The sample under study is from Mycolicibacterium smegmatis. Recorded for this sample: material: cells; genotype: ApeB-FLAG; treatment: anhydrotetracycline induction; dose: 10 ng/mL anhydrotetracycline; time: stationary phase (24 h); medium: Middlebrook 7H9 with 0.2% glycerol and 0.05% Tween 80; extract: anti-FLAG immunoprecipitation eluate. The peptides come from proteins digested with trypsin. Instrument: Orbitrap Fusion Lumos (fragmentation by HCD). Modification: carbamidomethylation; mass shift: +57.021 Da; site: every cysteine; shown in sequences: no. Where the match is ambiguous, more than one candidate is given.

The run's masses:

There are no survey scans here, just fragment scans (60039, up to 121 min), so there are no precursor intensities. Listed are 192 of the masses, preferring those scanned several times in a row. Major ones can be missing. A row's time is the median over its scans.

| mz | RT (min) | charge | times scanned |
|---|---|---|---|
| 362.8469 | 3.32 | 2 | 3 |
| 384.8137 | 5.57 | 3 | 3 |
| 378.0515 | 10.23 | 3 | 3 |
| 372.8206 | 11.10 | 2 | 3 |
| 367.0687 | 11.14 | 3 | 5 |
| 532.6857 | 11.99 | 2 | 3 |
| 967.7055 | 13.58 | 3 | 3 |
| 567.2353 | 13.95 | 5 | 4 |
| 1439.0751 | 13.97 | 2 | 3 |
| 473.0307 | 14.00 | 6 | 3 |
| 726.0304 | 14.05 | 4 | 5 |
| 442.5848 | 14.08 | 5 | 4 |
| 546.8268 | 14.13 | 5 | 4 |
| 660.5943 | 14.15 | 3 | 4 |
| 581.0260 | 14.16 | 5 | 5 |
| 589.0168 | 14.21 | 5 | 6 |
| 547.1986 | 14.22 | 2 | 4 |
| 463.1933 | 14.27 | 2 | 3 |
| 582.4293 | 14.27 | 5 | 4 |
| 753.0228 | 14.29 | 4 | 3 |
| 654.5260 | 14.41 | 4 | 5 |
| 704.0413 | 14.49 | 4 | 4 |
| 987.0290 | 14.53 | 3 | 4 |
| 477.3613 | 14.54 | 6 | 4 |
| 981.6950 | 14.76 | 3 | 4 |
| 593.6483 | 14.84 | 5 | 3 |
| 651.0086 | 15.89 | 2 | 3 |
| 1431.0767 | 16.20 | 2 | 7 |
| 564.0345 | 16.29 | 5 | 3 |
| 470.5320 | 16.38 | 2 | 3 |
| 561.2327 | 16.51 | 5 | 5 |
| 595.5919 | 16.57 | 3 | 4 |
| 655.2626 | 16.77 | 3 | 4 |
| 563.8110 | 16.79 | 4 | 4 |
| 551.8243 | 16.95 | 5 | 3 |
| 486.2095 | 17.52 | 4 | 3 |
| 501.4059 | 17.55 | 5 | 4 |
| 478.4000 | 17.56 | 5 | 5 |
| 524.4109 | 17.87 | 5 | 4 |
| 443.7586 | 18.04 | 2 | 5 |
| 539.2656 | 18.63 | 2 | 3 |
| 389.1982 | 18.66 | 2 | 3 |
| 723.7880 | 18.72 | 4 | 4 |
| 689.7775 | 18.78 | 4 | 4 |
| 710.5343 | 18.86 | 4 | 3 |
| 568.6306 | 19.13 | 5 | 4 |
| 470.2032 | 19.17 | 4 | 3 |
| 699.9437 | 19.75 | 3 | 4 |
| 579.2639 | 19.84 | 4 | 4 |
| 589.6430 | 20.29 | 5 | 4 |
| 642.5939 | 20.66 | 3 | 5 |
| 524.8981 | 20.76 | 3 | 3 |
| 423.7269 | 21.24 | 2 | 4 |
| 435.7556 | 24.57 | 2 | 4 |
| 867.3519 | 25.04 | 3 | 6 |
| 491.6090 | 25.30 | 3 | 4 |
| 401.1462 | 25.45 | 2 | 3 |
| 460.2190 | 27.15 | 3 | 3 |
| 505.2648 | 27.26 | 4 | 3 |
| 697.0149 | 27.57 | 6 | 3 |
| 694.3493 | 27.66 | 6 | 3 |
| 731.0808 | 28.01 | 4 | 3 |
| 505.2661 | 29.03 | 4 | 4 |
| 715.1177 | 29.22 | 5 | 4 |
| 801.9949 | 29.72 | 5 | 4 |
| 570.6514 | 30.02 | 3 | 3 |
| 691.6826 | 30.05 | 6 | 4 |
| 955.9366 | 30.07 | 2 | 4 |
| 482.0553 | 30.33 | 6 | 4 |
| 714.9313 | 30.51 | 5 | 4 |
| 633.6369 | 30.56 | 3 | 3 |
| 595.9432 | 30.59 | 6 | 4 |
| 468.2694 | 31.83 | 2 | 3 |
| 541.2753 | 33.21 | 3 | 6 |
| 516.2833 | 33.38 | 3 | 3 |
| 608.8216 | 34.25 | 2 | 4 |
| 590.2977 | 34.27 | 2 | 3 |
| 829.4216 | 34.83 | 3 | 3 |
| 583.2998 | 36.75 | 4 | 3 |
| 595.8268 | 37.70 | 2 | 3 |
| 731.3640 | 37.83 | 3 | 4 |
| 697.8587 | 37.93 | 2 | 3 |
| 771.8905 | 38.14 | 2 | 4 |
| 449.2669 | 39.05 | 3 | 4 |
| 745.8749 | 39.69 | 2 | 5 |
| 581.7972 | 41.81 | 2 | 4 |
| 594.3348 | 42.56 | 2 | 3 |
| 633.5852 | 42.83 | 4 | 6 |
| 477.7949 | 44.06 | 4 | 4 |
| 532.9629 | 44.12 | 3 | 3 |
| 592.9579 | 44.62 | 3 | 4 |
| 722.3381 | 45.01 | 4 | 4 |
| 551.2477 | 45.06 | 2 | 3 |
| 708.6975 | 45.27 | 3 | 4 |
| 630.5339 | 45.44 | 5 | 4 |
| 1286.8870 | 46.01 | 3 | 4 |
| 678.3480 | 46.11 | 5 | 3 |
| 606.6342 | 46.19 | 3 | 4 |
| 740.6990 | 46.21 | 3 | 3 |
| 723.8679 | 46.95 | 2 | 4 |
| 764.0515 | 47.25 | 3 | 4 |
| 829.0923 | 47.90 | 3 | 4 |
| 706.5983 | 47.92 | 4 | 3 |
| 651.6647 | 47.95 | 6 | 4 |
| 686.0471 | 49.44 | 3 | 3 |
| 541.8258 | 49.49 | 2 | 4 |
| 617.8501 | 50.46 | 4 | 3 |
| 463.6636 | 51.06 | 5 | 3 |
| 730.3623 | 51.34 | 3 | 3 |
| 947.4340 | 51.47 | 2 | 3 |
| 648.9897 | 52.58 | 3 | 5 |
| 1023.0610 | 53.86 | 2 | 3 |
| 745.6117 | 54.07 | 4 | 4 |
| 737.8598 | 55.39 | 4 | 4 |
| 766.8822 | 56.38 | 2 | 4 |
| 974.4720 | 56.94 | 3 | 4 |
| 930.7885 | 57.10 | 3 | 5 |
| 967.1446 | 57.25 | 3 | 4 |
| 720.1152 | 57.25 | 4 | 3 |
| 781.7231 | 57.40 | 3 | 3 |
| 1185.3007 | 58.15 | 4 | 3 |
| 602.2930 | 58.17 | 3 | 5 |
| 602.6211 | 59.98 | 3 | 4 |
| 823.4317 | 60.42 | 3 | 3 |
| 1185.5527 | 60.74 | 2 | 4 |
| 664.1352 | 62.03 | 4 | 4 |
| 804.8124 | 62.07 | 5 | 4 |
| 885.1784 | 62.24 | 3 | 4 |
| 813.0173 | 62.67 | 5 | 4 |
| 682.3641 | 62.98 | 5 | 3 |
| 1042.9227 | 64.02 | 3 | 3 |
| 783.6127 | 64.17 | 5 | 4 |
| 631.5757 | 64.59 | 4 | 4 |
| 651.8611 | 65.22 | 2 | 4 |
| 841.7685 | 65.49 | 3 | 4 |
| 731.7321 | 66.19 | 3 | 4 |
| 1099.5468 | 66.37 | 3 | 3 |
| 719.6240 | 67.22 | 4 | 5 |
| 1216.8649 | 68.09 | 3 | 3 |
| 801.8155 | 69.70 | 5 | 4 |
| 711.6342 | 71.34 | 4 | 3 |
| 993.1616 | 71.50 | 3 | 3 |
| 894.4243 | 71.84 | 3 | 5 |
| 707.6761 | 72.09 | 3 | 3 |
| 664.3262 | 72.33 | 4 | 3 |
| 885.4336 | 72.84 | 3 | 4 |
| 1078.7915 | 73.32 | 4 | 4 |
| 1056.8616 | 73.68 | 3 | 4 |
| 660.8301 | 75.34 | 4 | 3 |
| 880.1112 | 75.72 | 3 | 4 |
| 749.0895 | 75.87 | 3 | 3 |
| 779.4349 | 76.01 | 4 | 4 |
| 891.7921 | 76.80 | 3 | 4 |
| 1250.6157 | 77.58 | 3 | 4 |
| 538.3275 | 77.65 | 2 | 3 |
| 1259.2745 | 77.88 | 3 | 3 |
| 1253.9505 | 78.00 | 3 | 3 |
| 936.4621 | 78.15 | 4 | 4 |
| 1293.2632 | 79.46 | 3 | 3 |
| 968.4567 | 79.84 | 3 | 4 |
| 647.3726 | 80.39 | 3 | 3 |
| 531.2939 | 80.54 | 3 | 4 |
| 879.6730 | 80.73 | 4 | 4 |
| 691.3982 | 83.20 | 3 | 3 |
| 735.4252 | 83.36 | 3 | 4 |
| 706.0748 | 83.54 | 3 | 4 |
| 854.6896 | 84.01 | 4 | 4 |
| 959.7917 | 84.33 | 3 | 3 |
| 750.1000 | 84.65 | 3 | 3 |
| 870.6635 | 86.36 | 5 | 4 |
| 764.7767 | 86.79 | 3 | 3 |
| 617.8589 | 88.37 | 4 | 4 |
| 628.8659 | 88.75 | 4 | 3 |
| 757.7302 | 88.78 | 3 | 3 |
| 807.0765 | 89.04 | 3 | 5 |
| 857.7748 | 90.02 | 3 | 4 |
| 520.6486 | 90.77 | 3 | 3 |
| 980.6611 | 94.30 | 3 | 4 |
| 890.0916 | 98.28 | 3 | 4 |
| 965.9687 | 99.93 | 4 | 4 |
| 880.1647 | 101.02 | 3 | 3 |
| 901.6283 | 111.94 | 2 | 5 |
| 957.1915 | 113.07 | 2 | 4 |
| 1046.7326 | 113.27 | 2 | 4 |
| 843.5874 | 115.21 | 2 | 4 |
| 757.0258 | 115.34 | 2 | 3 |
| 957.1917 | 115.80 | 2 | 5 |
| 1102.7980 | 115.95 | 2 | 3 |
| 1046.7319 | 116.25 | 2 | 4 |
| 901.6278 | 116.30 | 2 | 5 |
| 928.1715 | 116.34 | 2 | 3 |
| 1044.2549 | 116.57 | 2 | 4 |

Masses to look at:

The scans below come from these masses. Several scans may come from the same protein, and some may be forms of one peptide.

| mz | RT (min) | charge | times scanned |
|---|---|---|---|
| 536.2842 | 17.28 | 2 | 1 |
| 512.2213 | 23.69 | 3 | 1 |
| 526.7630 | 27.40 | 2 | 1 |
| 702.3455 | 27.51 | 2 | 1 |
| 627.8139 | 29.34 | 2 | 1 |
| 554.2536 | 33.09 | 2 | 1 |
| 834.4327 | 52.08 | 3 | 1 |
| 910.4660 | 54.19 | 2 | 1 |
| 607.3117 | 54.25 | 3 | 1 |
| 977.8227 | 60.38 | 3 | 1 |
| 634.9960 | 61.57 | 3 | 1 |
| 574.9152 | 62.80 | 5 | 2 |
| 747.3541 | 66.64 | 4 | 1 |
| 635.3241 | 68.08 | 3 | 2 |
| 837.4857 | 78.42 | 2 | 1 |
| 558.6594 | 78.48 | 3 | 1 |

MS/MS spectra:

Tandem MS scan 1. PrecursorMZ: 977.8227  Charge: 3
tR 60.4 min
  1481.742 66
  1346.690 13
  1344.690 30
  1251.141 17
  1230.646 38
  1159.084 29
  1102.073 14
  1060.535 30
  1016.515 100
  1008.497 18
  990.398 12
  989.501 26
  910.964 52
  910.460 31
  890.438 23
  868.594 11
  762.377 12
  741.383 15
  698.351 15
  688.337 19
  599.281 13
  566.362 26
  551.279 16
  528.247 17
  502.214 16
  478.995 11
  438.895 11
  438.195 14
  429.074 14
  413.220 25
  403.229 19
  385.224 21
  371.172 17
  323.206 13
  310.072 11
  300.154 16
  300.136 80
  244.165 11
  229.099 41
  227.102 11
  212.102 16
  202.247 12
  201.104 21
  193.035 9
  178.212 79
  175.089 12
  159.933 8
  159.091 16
Call: AMPMAIDAVPNPEIHNGLAVQMIDEVR (confidence 0.99)
Source protein: Propane 2-monooxygenase, hydroxylase component large subunit (mimA, A0QTU8)
Identified fragments: 175.089 = a2, 201.104 = internal MP-CO, 212.102 = internal PN, 227.102 = internal PE, 229.099 = internal MP, 300.136 = b3, 300.154 = internal AID, 403.229 = y3, 413.220 = internal PMAI, 438.195 = internal PNPE, 502.214 = b5, 528.247 = internal PMAID, 551.279 = internal PNPEI, 599.281 = internal PMAIDA, 688.337 = internal PNPEIH, 741.383 = y13^2, 762.377 = y6, 890.438 = y7, 910.460 = y25^3, 910.964 = y16^2, 989.501 = y8, 1016.515 = y18^2, 1060.535 = y9, 1159.084 = y21^2, 1230.646 = y11, 1251.141 = y23^2, 1344.690 = y12, 1481.742 = y13

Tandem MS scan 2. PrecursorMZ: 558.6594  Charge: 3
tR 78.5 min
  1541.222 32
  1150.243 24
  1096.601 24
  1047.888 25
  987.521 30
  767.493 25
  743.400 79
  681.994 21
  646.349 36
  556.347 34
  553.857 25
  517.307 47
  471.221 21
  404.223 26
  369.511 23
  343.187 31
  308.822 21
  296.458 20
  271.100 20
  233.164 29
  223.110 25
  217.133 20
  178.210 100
Call: LFLSIIPFPEISAAR (confidence 0.90)
Source protein: Propane 2-monooxygenase, hydroxylase component large subunit (mimA, A0QTU8)
Identified fragments: 233.164 = a2, 404.223 = y4, 471.221 = internal PFPE, 517.307 = y5, 556.347 = b5-H2O, 646.349 = y6, 743.400 = y7, 987.521 = y9

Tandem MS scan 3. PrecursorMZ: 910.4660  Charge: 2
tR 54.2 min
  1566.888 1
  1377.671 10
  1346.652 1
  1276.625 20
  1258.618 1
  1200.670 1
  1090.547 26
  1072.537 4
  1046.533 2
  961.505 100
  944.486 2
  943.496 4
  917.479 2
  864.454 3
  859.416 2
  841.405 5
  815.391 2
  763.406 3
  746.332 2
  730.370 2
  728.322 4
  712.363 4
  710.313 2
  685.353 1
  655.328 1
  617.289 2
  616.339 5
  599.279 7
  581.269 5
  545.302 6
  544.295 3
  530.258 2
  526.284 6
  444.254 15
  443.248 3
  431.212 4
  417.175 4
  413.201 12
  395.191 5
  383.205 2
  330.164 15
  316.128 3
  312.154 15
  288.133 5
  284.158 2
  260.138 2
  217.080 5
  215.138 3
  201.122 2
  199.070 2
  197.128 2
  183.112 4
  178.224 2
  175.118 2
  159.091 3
Call: ISELTWEPTFATPATR (confidence 0.99)
Source protein: Propane 2-monooxygenase, hydroxylase component large subunit (mimA, A0QTU8)
Identified fragments: 159.091 = imm. W, 175.118 = y1, 183.112 = b2-H2O, 197.128 = internal LT-H2O, 199.070 = internal SE-H2O, 201.122 = b2, 215.138 = internal LT, 217.080 = internal SE, 260.138 = internal TW-CO, 288.133 = internal TW, 312.154 = b3-H2O, 316.128 = internal WE, 330.164 = b3, 417.175 = internal TWE, 431.212 = internal SELT, 443.248 = b4, 444.254 = y4, 526.284 = b5-H2O, 530.258 = internal ELTW, 544.295 = b5, 545.302 = y5, 616.339 = y6, 712.363 = b6-H2O, 730.370 = b6, 763.406 = y7, 841.405 = b7-H2O, 859.416 = b7, 864.454 = y8, 943.496 = y9-H2O, 944.486 = y9-NH3, 961.505 = y9, 1072.537 = y10-H2O, 1090.547 = y10, 1258.618 = y11-H2O, 1276.625 = y11, 1377.671 = y12

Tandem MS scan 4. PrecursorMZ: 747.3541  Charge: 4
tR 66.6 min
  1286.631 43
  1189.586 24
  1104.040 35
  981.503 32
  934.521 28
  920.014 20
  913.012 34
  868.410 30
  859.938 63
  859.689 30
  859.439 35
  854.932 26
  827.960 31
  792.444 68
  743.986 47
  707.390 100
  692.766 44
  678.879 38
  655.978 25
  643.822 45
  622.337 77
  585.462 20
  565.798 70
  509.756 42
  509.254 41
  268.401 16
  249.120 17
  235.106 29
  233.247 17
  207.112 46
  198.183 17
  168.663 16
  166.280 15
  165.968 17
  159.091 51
Call: YAWWNNHCVVDAAIGTFIEYGTKDR (confidence 0.60)
Source protein: Propane 2-monooxygenase, hydroxylase component large subunit (mimA, A0QTU8), if the peptide is right
Identified fragments: 159.091 = imm. W, 207.112 = a2, 235.106 = b2, 643.822 = y11^2, 868.410 = y7, 981.503 = y8, 1286.631 = y11

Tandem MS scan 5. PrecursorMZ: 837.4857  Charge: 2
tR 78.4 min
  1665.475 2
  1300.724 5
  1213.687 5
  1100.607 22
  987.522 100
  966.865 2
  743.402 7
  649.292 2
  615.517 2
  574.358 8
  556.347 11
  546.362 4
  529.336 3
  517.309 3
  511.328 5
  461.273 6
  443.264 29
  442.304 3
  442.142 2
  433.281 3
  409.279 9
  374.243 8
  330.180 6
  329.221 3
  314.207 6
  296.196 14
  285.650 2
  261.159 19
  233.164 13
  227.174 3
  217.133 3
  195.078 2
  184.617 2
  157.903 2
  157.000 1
Same neutral mass as scan 2, at another charge and at about the same time. The peaks in common include that scan's y5, y7 and y9.
Call: LFLSIIPFPEISAAR (confidence 0.99)
Source protein: Propane 2-monooxygenase, hydroxylase component large subunit (mimA, A0QTU8)
Identified fragments: 227.174 = internal II, 233.164 = a2, 261.159 = b2, 296.196 = internal LSI-H2O, 314.207 = internal LSI, 374.243 = b3, 433.281 = a4, 443.264 = b4-H2O, 461.273 = b4, 517.309 = y5, 546.362 = a5, 556.347 = b5-H2O, 574.358 = b5, 743.402 = y7, 987.522 = y9, 1100.607 = y10, 1213.687 = y11, 1300.724 = y12

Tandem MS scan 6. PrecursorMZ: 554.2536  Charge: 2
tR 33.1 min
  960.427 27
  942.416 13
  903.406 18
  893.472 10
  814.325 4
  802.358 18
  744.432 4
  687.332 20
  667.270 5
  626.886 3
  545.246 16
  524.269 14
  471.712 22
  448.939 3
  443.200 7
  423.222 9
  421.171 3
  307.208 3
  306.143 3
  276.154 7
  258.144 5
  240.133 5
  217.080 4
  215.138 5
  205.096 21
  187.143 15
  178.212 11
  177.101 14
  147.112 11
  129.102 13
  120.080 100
Call: FGTDYTFEK (confidence 0.99)
Source protein: Propane 2-monooxygenase, hydroxylase component large subunit (mimA, A0QTU8)
Identified fragments: 120.080 = imm. F, 129.102 = y1-H2O, 147.112 = y1, 177.101 = a2, 205.096 = b2, 217.080 = internal TD, 258.144 = y2-H2O, 276.154 = y2, 306.143 = b3, 421.171 = b4, 423.222 = y3, 443.200 = y7-H2O^2, 471.712 = y8-H2O^2, 524.269 = y4, 545.246 = prec-H2O^2, 667.270 = b6-H2O, 687.332 = y5, 802.358 = y6, 903.406 = y7, 942.416 = y8-H2O, 960.427 = y8

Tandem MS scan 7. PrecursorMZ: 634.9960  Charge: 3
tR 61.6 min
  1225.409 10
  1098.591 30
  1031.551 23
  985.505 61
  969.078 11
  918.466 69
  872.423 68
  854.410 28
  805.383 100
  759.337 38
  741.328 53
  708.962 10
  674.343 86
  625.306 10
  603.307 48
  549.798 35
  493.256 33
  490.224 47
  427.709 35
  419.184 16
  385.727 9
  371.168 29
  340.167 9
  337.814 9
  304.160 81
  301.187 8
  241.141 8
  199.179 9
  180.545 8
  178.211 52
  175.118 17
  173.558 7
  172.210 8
Call: HISNGYSILLMALADER (confidence 0.99)
Source protein: Propane 2-monooxygenase, hydroxylase component large subunit (mimA, A0QTU8)
Identified fragments: 175.118 = y1, 304.160 = y2, 371.168 = b7-H2O^2, 419.184 = y3, 427.709 = b8-H2O^2, 490.224 = y4, 493.256 = b9^2, 549.798 = b10^2, 603.307 = y5, 674.343 = y6, 741.328 = b7-H2O, 759.337 = b7, 805.383 = y7, 854.410 = b8-H2O, 872.423 = b8, 918.466 = y8, 985.505 = b9, 1031.551 = y9, 1098.591 = b10

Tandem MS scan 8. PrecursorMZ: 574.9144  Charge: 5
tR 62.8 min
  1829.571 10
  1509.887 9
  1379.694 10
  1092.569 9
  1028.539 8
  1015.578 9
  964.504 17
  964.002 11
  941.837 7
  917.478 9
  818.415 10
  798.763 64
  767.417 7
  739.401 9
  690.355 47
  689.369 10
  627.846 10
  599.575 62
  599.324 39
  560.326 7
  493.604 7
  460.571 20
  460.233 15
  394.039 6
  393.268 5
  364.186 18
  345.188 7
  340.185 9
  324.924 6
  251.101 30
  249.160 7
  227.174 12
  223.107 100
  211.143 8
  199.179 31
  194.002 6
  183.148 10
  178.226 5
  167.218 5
Call: SYLLPLEKYGLTIPHDLVEEAWKR (confidence 0.90)
Source protein: Propane 2-monooxygenase, hydroxylase component large subunit (mimA, A0QTU8)
Identified fragments: 183.148 = internal LP-CO, 199.179 = internal LL-CO, 211.143 = internal LP, 223.107 = a2, 227.174 = internal LL, 251.101 = b2, 340.185 = internal PLE, 345.188 = y5^2, 364.186 = b3, 460.571 = y11^3, 560.326 = y4, 689.369 = y5, 690.355 = y11^2, 798.763 = y20^3, 818.415 = y6, 917.478 = y7, 964.002 = y16^2, 964.504 = y16^2 M+1, 1092.569 = y18^2, 1379.694 = y11

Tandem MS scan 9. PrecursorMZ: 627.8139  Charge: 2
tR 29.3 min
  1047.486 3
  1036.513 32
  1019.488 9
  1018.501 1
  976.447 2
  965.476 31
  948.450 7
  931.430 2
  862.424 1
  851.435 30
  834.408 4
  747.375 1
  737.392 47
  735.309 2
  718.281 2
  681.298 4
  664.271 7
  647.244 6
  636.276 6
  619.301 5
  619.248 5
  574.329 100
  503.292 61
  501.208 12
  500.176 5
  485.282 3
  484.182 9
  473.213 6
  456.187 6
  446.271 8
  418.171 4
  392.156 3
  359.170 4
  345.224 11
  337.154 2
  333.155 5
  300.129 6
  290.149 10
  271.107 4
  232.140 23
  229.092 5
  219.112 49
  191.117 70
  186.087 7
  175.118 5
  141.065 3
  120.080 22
Call: AFANNYAGTIGR (confidence 0.99)
Source protein: Propane 2-monooxygenase, hydroxylase component large subunit (mimA, A0QTU8)
Identified fragments: 120.080 = imm. F, 175.118 = y1, 186.087 = internal AN, 191.117 = a2, 219.112 = b2, 229.092 = internal NN, 232.140 = y2, 290.149 = b3, 300.129 = internal ANN, 333.155 = internal FAN, 345.224 = y3, 392.156 = internal NNY, 446.271 = y4, 485.282 = y5-H2O, 501.208 = b5-NH3, 503.292 = y5, 574.329 = y6, 619.301 = prec-NH3^2, 664.271 = b6-NH3, 681.298 = b6, 735.309 = b7-NH3, 737.392 = y7, 834.408 = y8-NH3, 851.435 = y8, 948.450 = y9-NH3, 965.476 = y9, 1018.501 = y10-H2O, 1019.488 = y10-NH3, 1036.513 = y10

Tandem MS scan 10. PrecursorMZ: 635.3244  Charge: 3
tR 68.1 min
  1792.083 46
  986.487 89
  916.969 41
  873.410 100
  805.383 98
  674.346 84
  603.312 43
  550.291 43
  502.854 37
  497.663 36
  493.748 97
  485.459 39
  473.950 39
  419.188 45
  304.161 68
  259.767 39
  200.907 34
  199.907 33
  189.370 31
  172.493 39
Relative to scan 7, this peptide measures about 0.99 Da heavier. Shared peaks include scan 7's y2, y3, y5, y6 and y7. Shifted by that mass, divided by the ion's charge: scan 7's b8 to 873.410, b9 to 986.487, b9^2 to 493.748, b10^2 to 550.291.
Call: HISN(+0.98)GYSILLMALADER (confidence 0.80)
Source protein: Propane 2-monooxygenase, hydroxylase component large subunit (mimA, A0QTU8), if the peptide is right
Identified fragments: 304.161 = y2, 419.188 = y3, 493.748 = b9^2, 550.291 = b10^2, 603.312 = y5, 674.346 = y6, 805.383 = y7, 873.410 = b8, 986.487 = b9

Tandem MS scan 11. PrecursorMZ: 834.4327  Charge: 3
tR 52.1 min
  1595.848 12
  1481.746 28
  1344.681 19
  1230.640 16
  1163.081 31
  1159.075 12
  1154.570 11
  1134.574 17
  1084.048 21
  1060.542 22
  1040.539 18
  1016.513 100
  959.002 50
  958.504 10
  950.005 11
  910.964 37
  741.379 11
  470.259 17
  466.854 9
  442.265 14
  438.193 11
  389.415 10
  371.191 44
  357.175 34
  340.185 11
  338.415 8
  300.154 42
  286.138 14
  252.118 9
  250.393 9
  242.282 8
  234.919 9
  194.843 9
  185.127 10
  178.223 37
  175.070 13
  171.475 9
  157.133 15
Relative to scan 1, the neutral mass is about 430.17 Da lighter. Shared peaks include that scan's y9, y11, y12, y13, y13^2, y16^2, y18^2 and y21^2.
Call: AIDAVPNPEIHNGLAVQMIDEVR (confidence 0.90)
Source protein: Propane 2-monooxygenase, hydroxylase component large subunit (mimA, A0QTU8)
Identified fragments: 157.133 = a2, 185.127 = b2, 286.138 = internal DAV, 300.154 = b3, 340.185 = internal PEI, 371.191 = b4, 438.193 = internal PNPE, 442.265 = a5, 470.259 = b5, 741.379 = y13^2, 910.964 = y16^2, 1016.513 = y18^2, 1060.542 = y9, 1159.075 = y21^2, 1230.640 = y11, 1344.681 = y12, 1481.746 = y13

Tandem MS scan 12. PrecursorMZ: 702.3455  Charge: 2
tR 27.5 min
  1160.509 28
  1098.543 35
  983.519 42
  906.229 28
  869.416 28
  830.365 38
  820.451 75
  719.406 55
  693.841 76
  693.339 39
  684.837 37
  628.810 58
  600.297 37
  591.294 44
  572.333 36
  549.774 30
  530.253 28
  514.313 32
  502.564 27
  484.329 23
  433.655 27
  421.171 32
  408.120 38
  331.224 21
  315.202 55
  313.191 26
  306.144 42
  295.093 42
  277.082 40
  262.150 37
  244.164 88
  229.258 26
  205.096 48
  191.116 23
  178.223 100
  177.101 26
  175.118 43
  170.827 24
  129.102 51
Relative to scan 6, the neutral mass is about 296.18 Da heavier. The peaks in common include that scan's b2, b3 and b4. Moved by the same mass: scan 6's y2 to 572.333 (y5 here), y3 to 719.406 (y6 here), y4 to 820.451 (y7 here), y5 to 983.519 (y8 here), y6 to 1098.543 (y9 here).
Call: FGTDYTFEKAPK (confidence 0.99)
Source protein: Propane 2-monooxygenase, hydroxylase component large subunit (mimA, A0QTU8)
Identified fragments: 129.102 = y1-H2O, 177.101 = a2, 205.096 = b2, 244.164 = y2, 306.144 = b3, 315.202 = y3, 421.171 = b4, 549.774 = y9^2, 572.333 = y5, 591.294 = y10-H2O^2, 600.297 = y10^2, 628.810 = y11^2, 693.339 = prec-H2O^2, 719.406 = y6, 820.451 = y7, 983.519 = y8, 1098.543 = y9, 1160.509 = b10

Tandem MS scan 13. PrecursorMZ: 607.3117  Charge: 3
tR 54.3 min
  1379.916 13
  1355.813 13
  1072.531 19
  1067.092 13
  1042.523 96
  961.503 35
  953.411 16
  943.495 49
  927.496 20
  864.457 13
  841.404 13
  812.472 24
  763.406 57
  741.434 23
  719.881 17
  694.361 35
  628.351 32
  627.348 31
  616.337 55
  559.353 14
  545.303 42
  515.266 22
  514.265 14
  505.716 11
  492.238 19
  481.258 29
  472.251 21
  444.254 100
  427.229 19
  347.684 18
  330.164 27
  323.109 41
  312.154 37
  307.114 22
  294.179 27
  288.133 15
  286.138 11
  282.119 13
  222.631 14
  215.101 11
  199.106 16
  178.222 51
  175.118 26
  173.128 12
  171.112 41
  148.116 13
Same neutral mass as scan 3, at another charge and at about the same time. Shared peaks include that scan's b3, y1, y4, y5, y6, y7, y8 and y9.
Call: ISELTWEPTFATPATR (confidence 0.99)
Source protein: Propane 2-monooxygenase, hydroxylase component large subunit (mimA, A0QTU8)
Identified fragments: 171.112 = internal PT-CO, 173.128 = a2, 175.118 = y1, 199.106 = internal PT, 222.631 = y4^2, 288.133 = internal TW, 312.154 = b3-H2O, 330.164 = b3, 427.229 = y4-NH3, 444.254 = y4, 472.251 = y9-H2O^2, 481.258 = y9^2, 545.303 = y5, 616.337 = y6, 763.406 = y7, 841.404 = b7-H2O, 864.457 = y8, 943.495 = y9-H2O, 961.503 = y9, 1072.531 = y10-H2O

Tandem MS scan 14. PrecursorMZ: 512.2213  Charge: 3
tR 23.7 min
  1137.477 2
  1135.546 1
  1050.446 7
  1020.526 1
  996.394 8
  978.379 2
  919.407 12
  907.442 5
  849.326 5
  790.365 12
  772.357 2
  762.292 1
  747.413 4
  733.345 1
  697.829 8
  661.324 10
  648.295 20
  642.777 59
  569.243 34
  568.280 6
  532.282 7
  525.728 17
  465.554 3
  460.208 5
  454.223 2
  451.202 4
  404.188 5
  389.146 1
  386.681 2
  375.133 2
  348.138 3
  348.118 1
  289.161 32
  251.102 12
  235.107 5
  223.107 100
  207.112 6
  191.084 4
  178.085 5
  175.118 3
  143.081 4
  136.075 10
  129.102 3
Call: SYFSMEEEKDNR (confidence 0.99)
Source protein: Propane 2-monooxygenase, hydroxylase component large subunit (mimA, A0QTU8)
Identified fragments: 136.075 = imm. Y, 175.118 = y1, 207.112 = internal FS-CO, 223.107 = a2, 235.107 = internal FS, 251.102 = b2, 289.161 = y2, 386.681 = y6-H2O^2, 404.188 = y3, 451.202 = y7-H2O^2, 460.208 = y7^2, 525.728 = y8^2, 532.282 = y4, 569.243 = y9^2, 642.777 = y10^2, 661.324 = y5, 772.357 = y6-H2O, 790.365 = y6, 919.407 = y7, 1050.446 = y8, 1137.477 = y9

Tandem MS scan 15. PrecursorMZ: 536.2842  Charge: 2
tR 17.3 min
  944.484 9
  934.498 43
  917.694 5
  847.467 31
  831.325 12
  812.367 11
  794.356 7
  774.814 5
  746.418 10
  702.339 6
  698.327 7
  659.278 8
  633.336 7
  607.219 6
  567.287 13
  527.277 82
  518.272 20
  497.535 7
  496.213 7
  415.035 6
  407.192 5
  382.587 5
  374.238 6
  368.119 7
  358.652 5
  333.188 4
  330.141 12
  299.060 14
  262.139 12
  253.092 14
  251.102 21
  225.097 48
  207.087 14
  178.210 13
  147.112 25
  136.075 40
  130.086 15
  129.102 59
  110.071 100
Call: HSTIQMNLK (confidence 0.99)
Source protein: Propane 2-monooxygenase, hydroxylase component large subunit (mimA, A0QTU8)
Identified fragments: 110.071 = imm. H, 129.102 = y1-H2O, 130.086 = y1-NH3, 147.112 = y1, 207.087 = b2-H2O, 225.097 = b2, 374.238 = y3, 527.277 = prec-H2O^2, 567.287 = b5, 633.336 = y5, 698.327 = b6, 746.418 = y6, 794.356 = b7-H2O, 812.367 = b7, 847.467 = y7, 934.498 = y8

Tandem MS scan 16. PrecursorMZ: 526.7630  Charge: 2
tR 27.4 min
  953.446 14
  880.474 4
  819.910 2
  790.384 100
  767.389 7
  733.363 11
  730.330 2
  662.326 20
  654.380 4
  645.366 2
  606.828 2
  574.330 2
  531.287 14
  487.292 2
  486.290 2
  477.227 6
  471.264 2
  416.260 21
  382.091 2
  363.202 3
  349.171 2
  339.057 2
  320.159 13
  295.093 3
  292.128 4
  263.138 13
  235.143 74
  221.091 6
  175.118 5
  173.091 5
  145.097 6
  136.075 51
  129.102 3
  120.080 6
Call: VYGAMDGAIR (confidence 0.99)
Source protein: Propane 2-monooxygenase, hydroxylase component large subunit (mimA, A0QTU8)
Identified fragments: 136.075 = imm. Y, 175.118 = y1, 221.091 = internal YG, 235.143 = a2, 263.138 = b2, 292.128 = internal YGA, 320.159 = b3, 416.260 = y4, 477.227 = y9^2, 531.287 = y5, 662.326 = y6, 733.363 = y7, 790.384 = y8, 953.446 = y9

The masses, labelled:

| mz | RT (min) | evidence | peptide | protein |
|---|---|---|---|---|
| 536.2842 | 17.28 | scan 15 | HSTIQMNLK | mimA |
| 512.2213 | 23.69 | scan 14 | SYFSMEEEKDNR | mimA |
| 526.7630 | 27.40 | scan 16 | VYGAMDGAIR | mimA |
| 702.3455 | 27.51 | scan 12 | FGTDYTFEKAPK | mimA |
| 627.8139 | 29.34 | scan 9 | AFANNYAGTIGR | mimA |
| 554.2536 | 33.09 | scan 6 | FGTDYTFEK | mimA |
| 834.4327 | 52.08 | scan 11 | AIDAVPNPEIHNGLAVQMIDEVR | mimA |
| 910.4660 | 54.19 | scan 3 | ISELTWEPTFATPATR | mimA |
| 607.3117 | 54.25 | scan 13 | ISELTWEPTFATPATR | mimA |
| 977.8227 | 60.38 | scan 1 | AMPMAIDAVPNPEIHNGLAVQMIDEVR | mimA |
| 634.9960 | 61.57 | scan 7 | HISNGYSILLMALADER | mimA |
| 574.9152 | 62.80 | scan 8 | SYLLPLEKYGLTIPHDLVEEAWKR | mimA |
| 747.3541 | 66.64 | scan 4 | YAWWNNHCVVDAAIGTFIEYGTKDR (uncertain) | mimA, if the peptide is right |
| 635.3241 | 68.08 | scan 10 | HISN(+0.98)GYSILLMALADER (uncertain) | mimA, if the peptide is right |
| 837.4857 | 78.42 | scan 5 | LFLSIIPFPEISAAR | mimA |
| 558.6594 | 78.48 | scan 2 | LFLSIIPFPEISAAR | mimA |

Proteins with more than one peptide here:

- Scans 1, 2, 3, 5, 6, 7, 8, 9, 11, 12, 13, 14, 15 and 16: 12 peptides of Propane 2-monooxygenase, hydroxylase component large subunit (mimA, A0QTU8). These scans cover residues 13-40, 50-71, 88-138, 157-168, 229-245 and 302-325 of its 542 residues. Scans 4 and 10 may belong here too.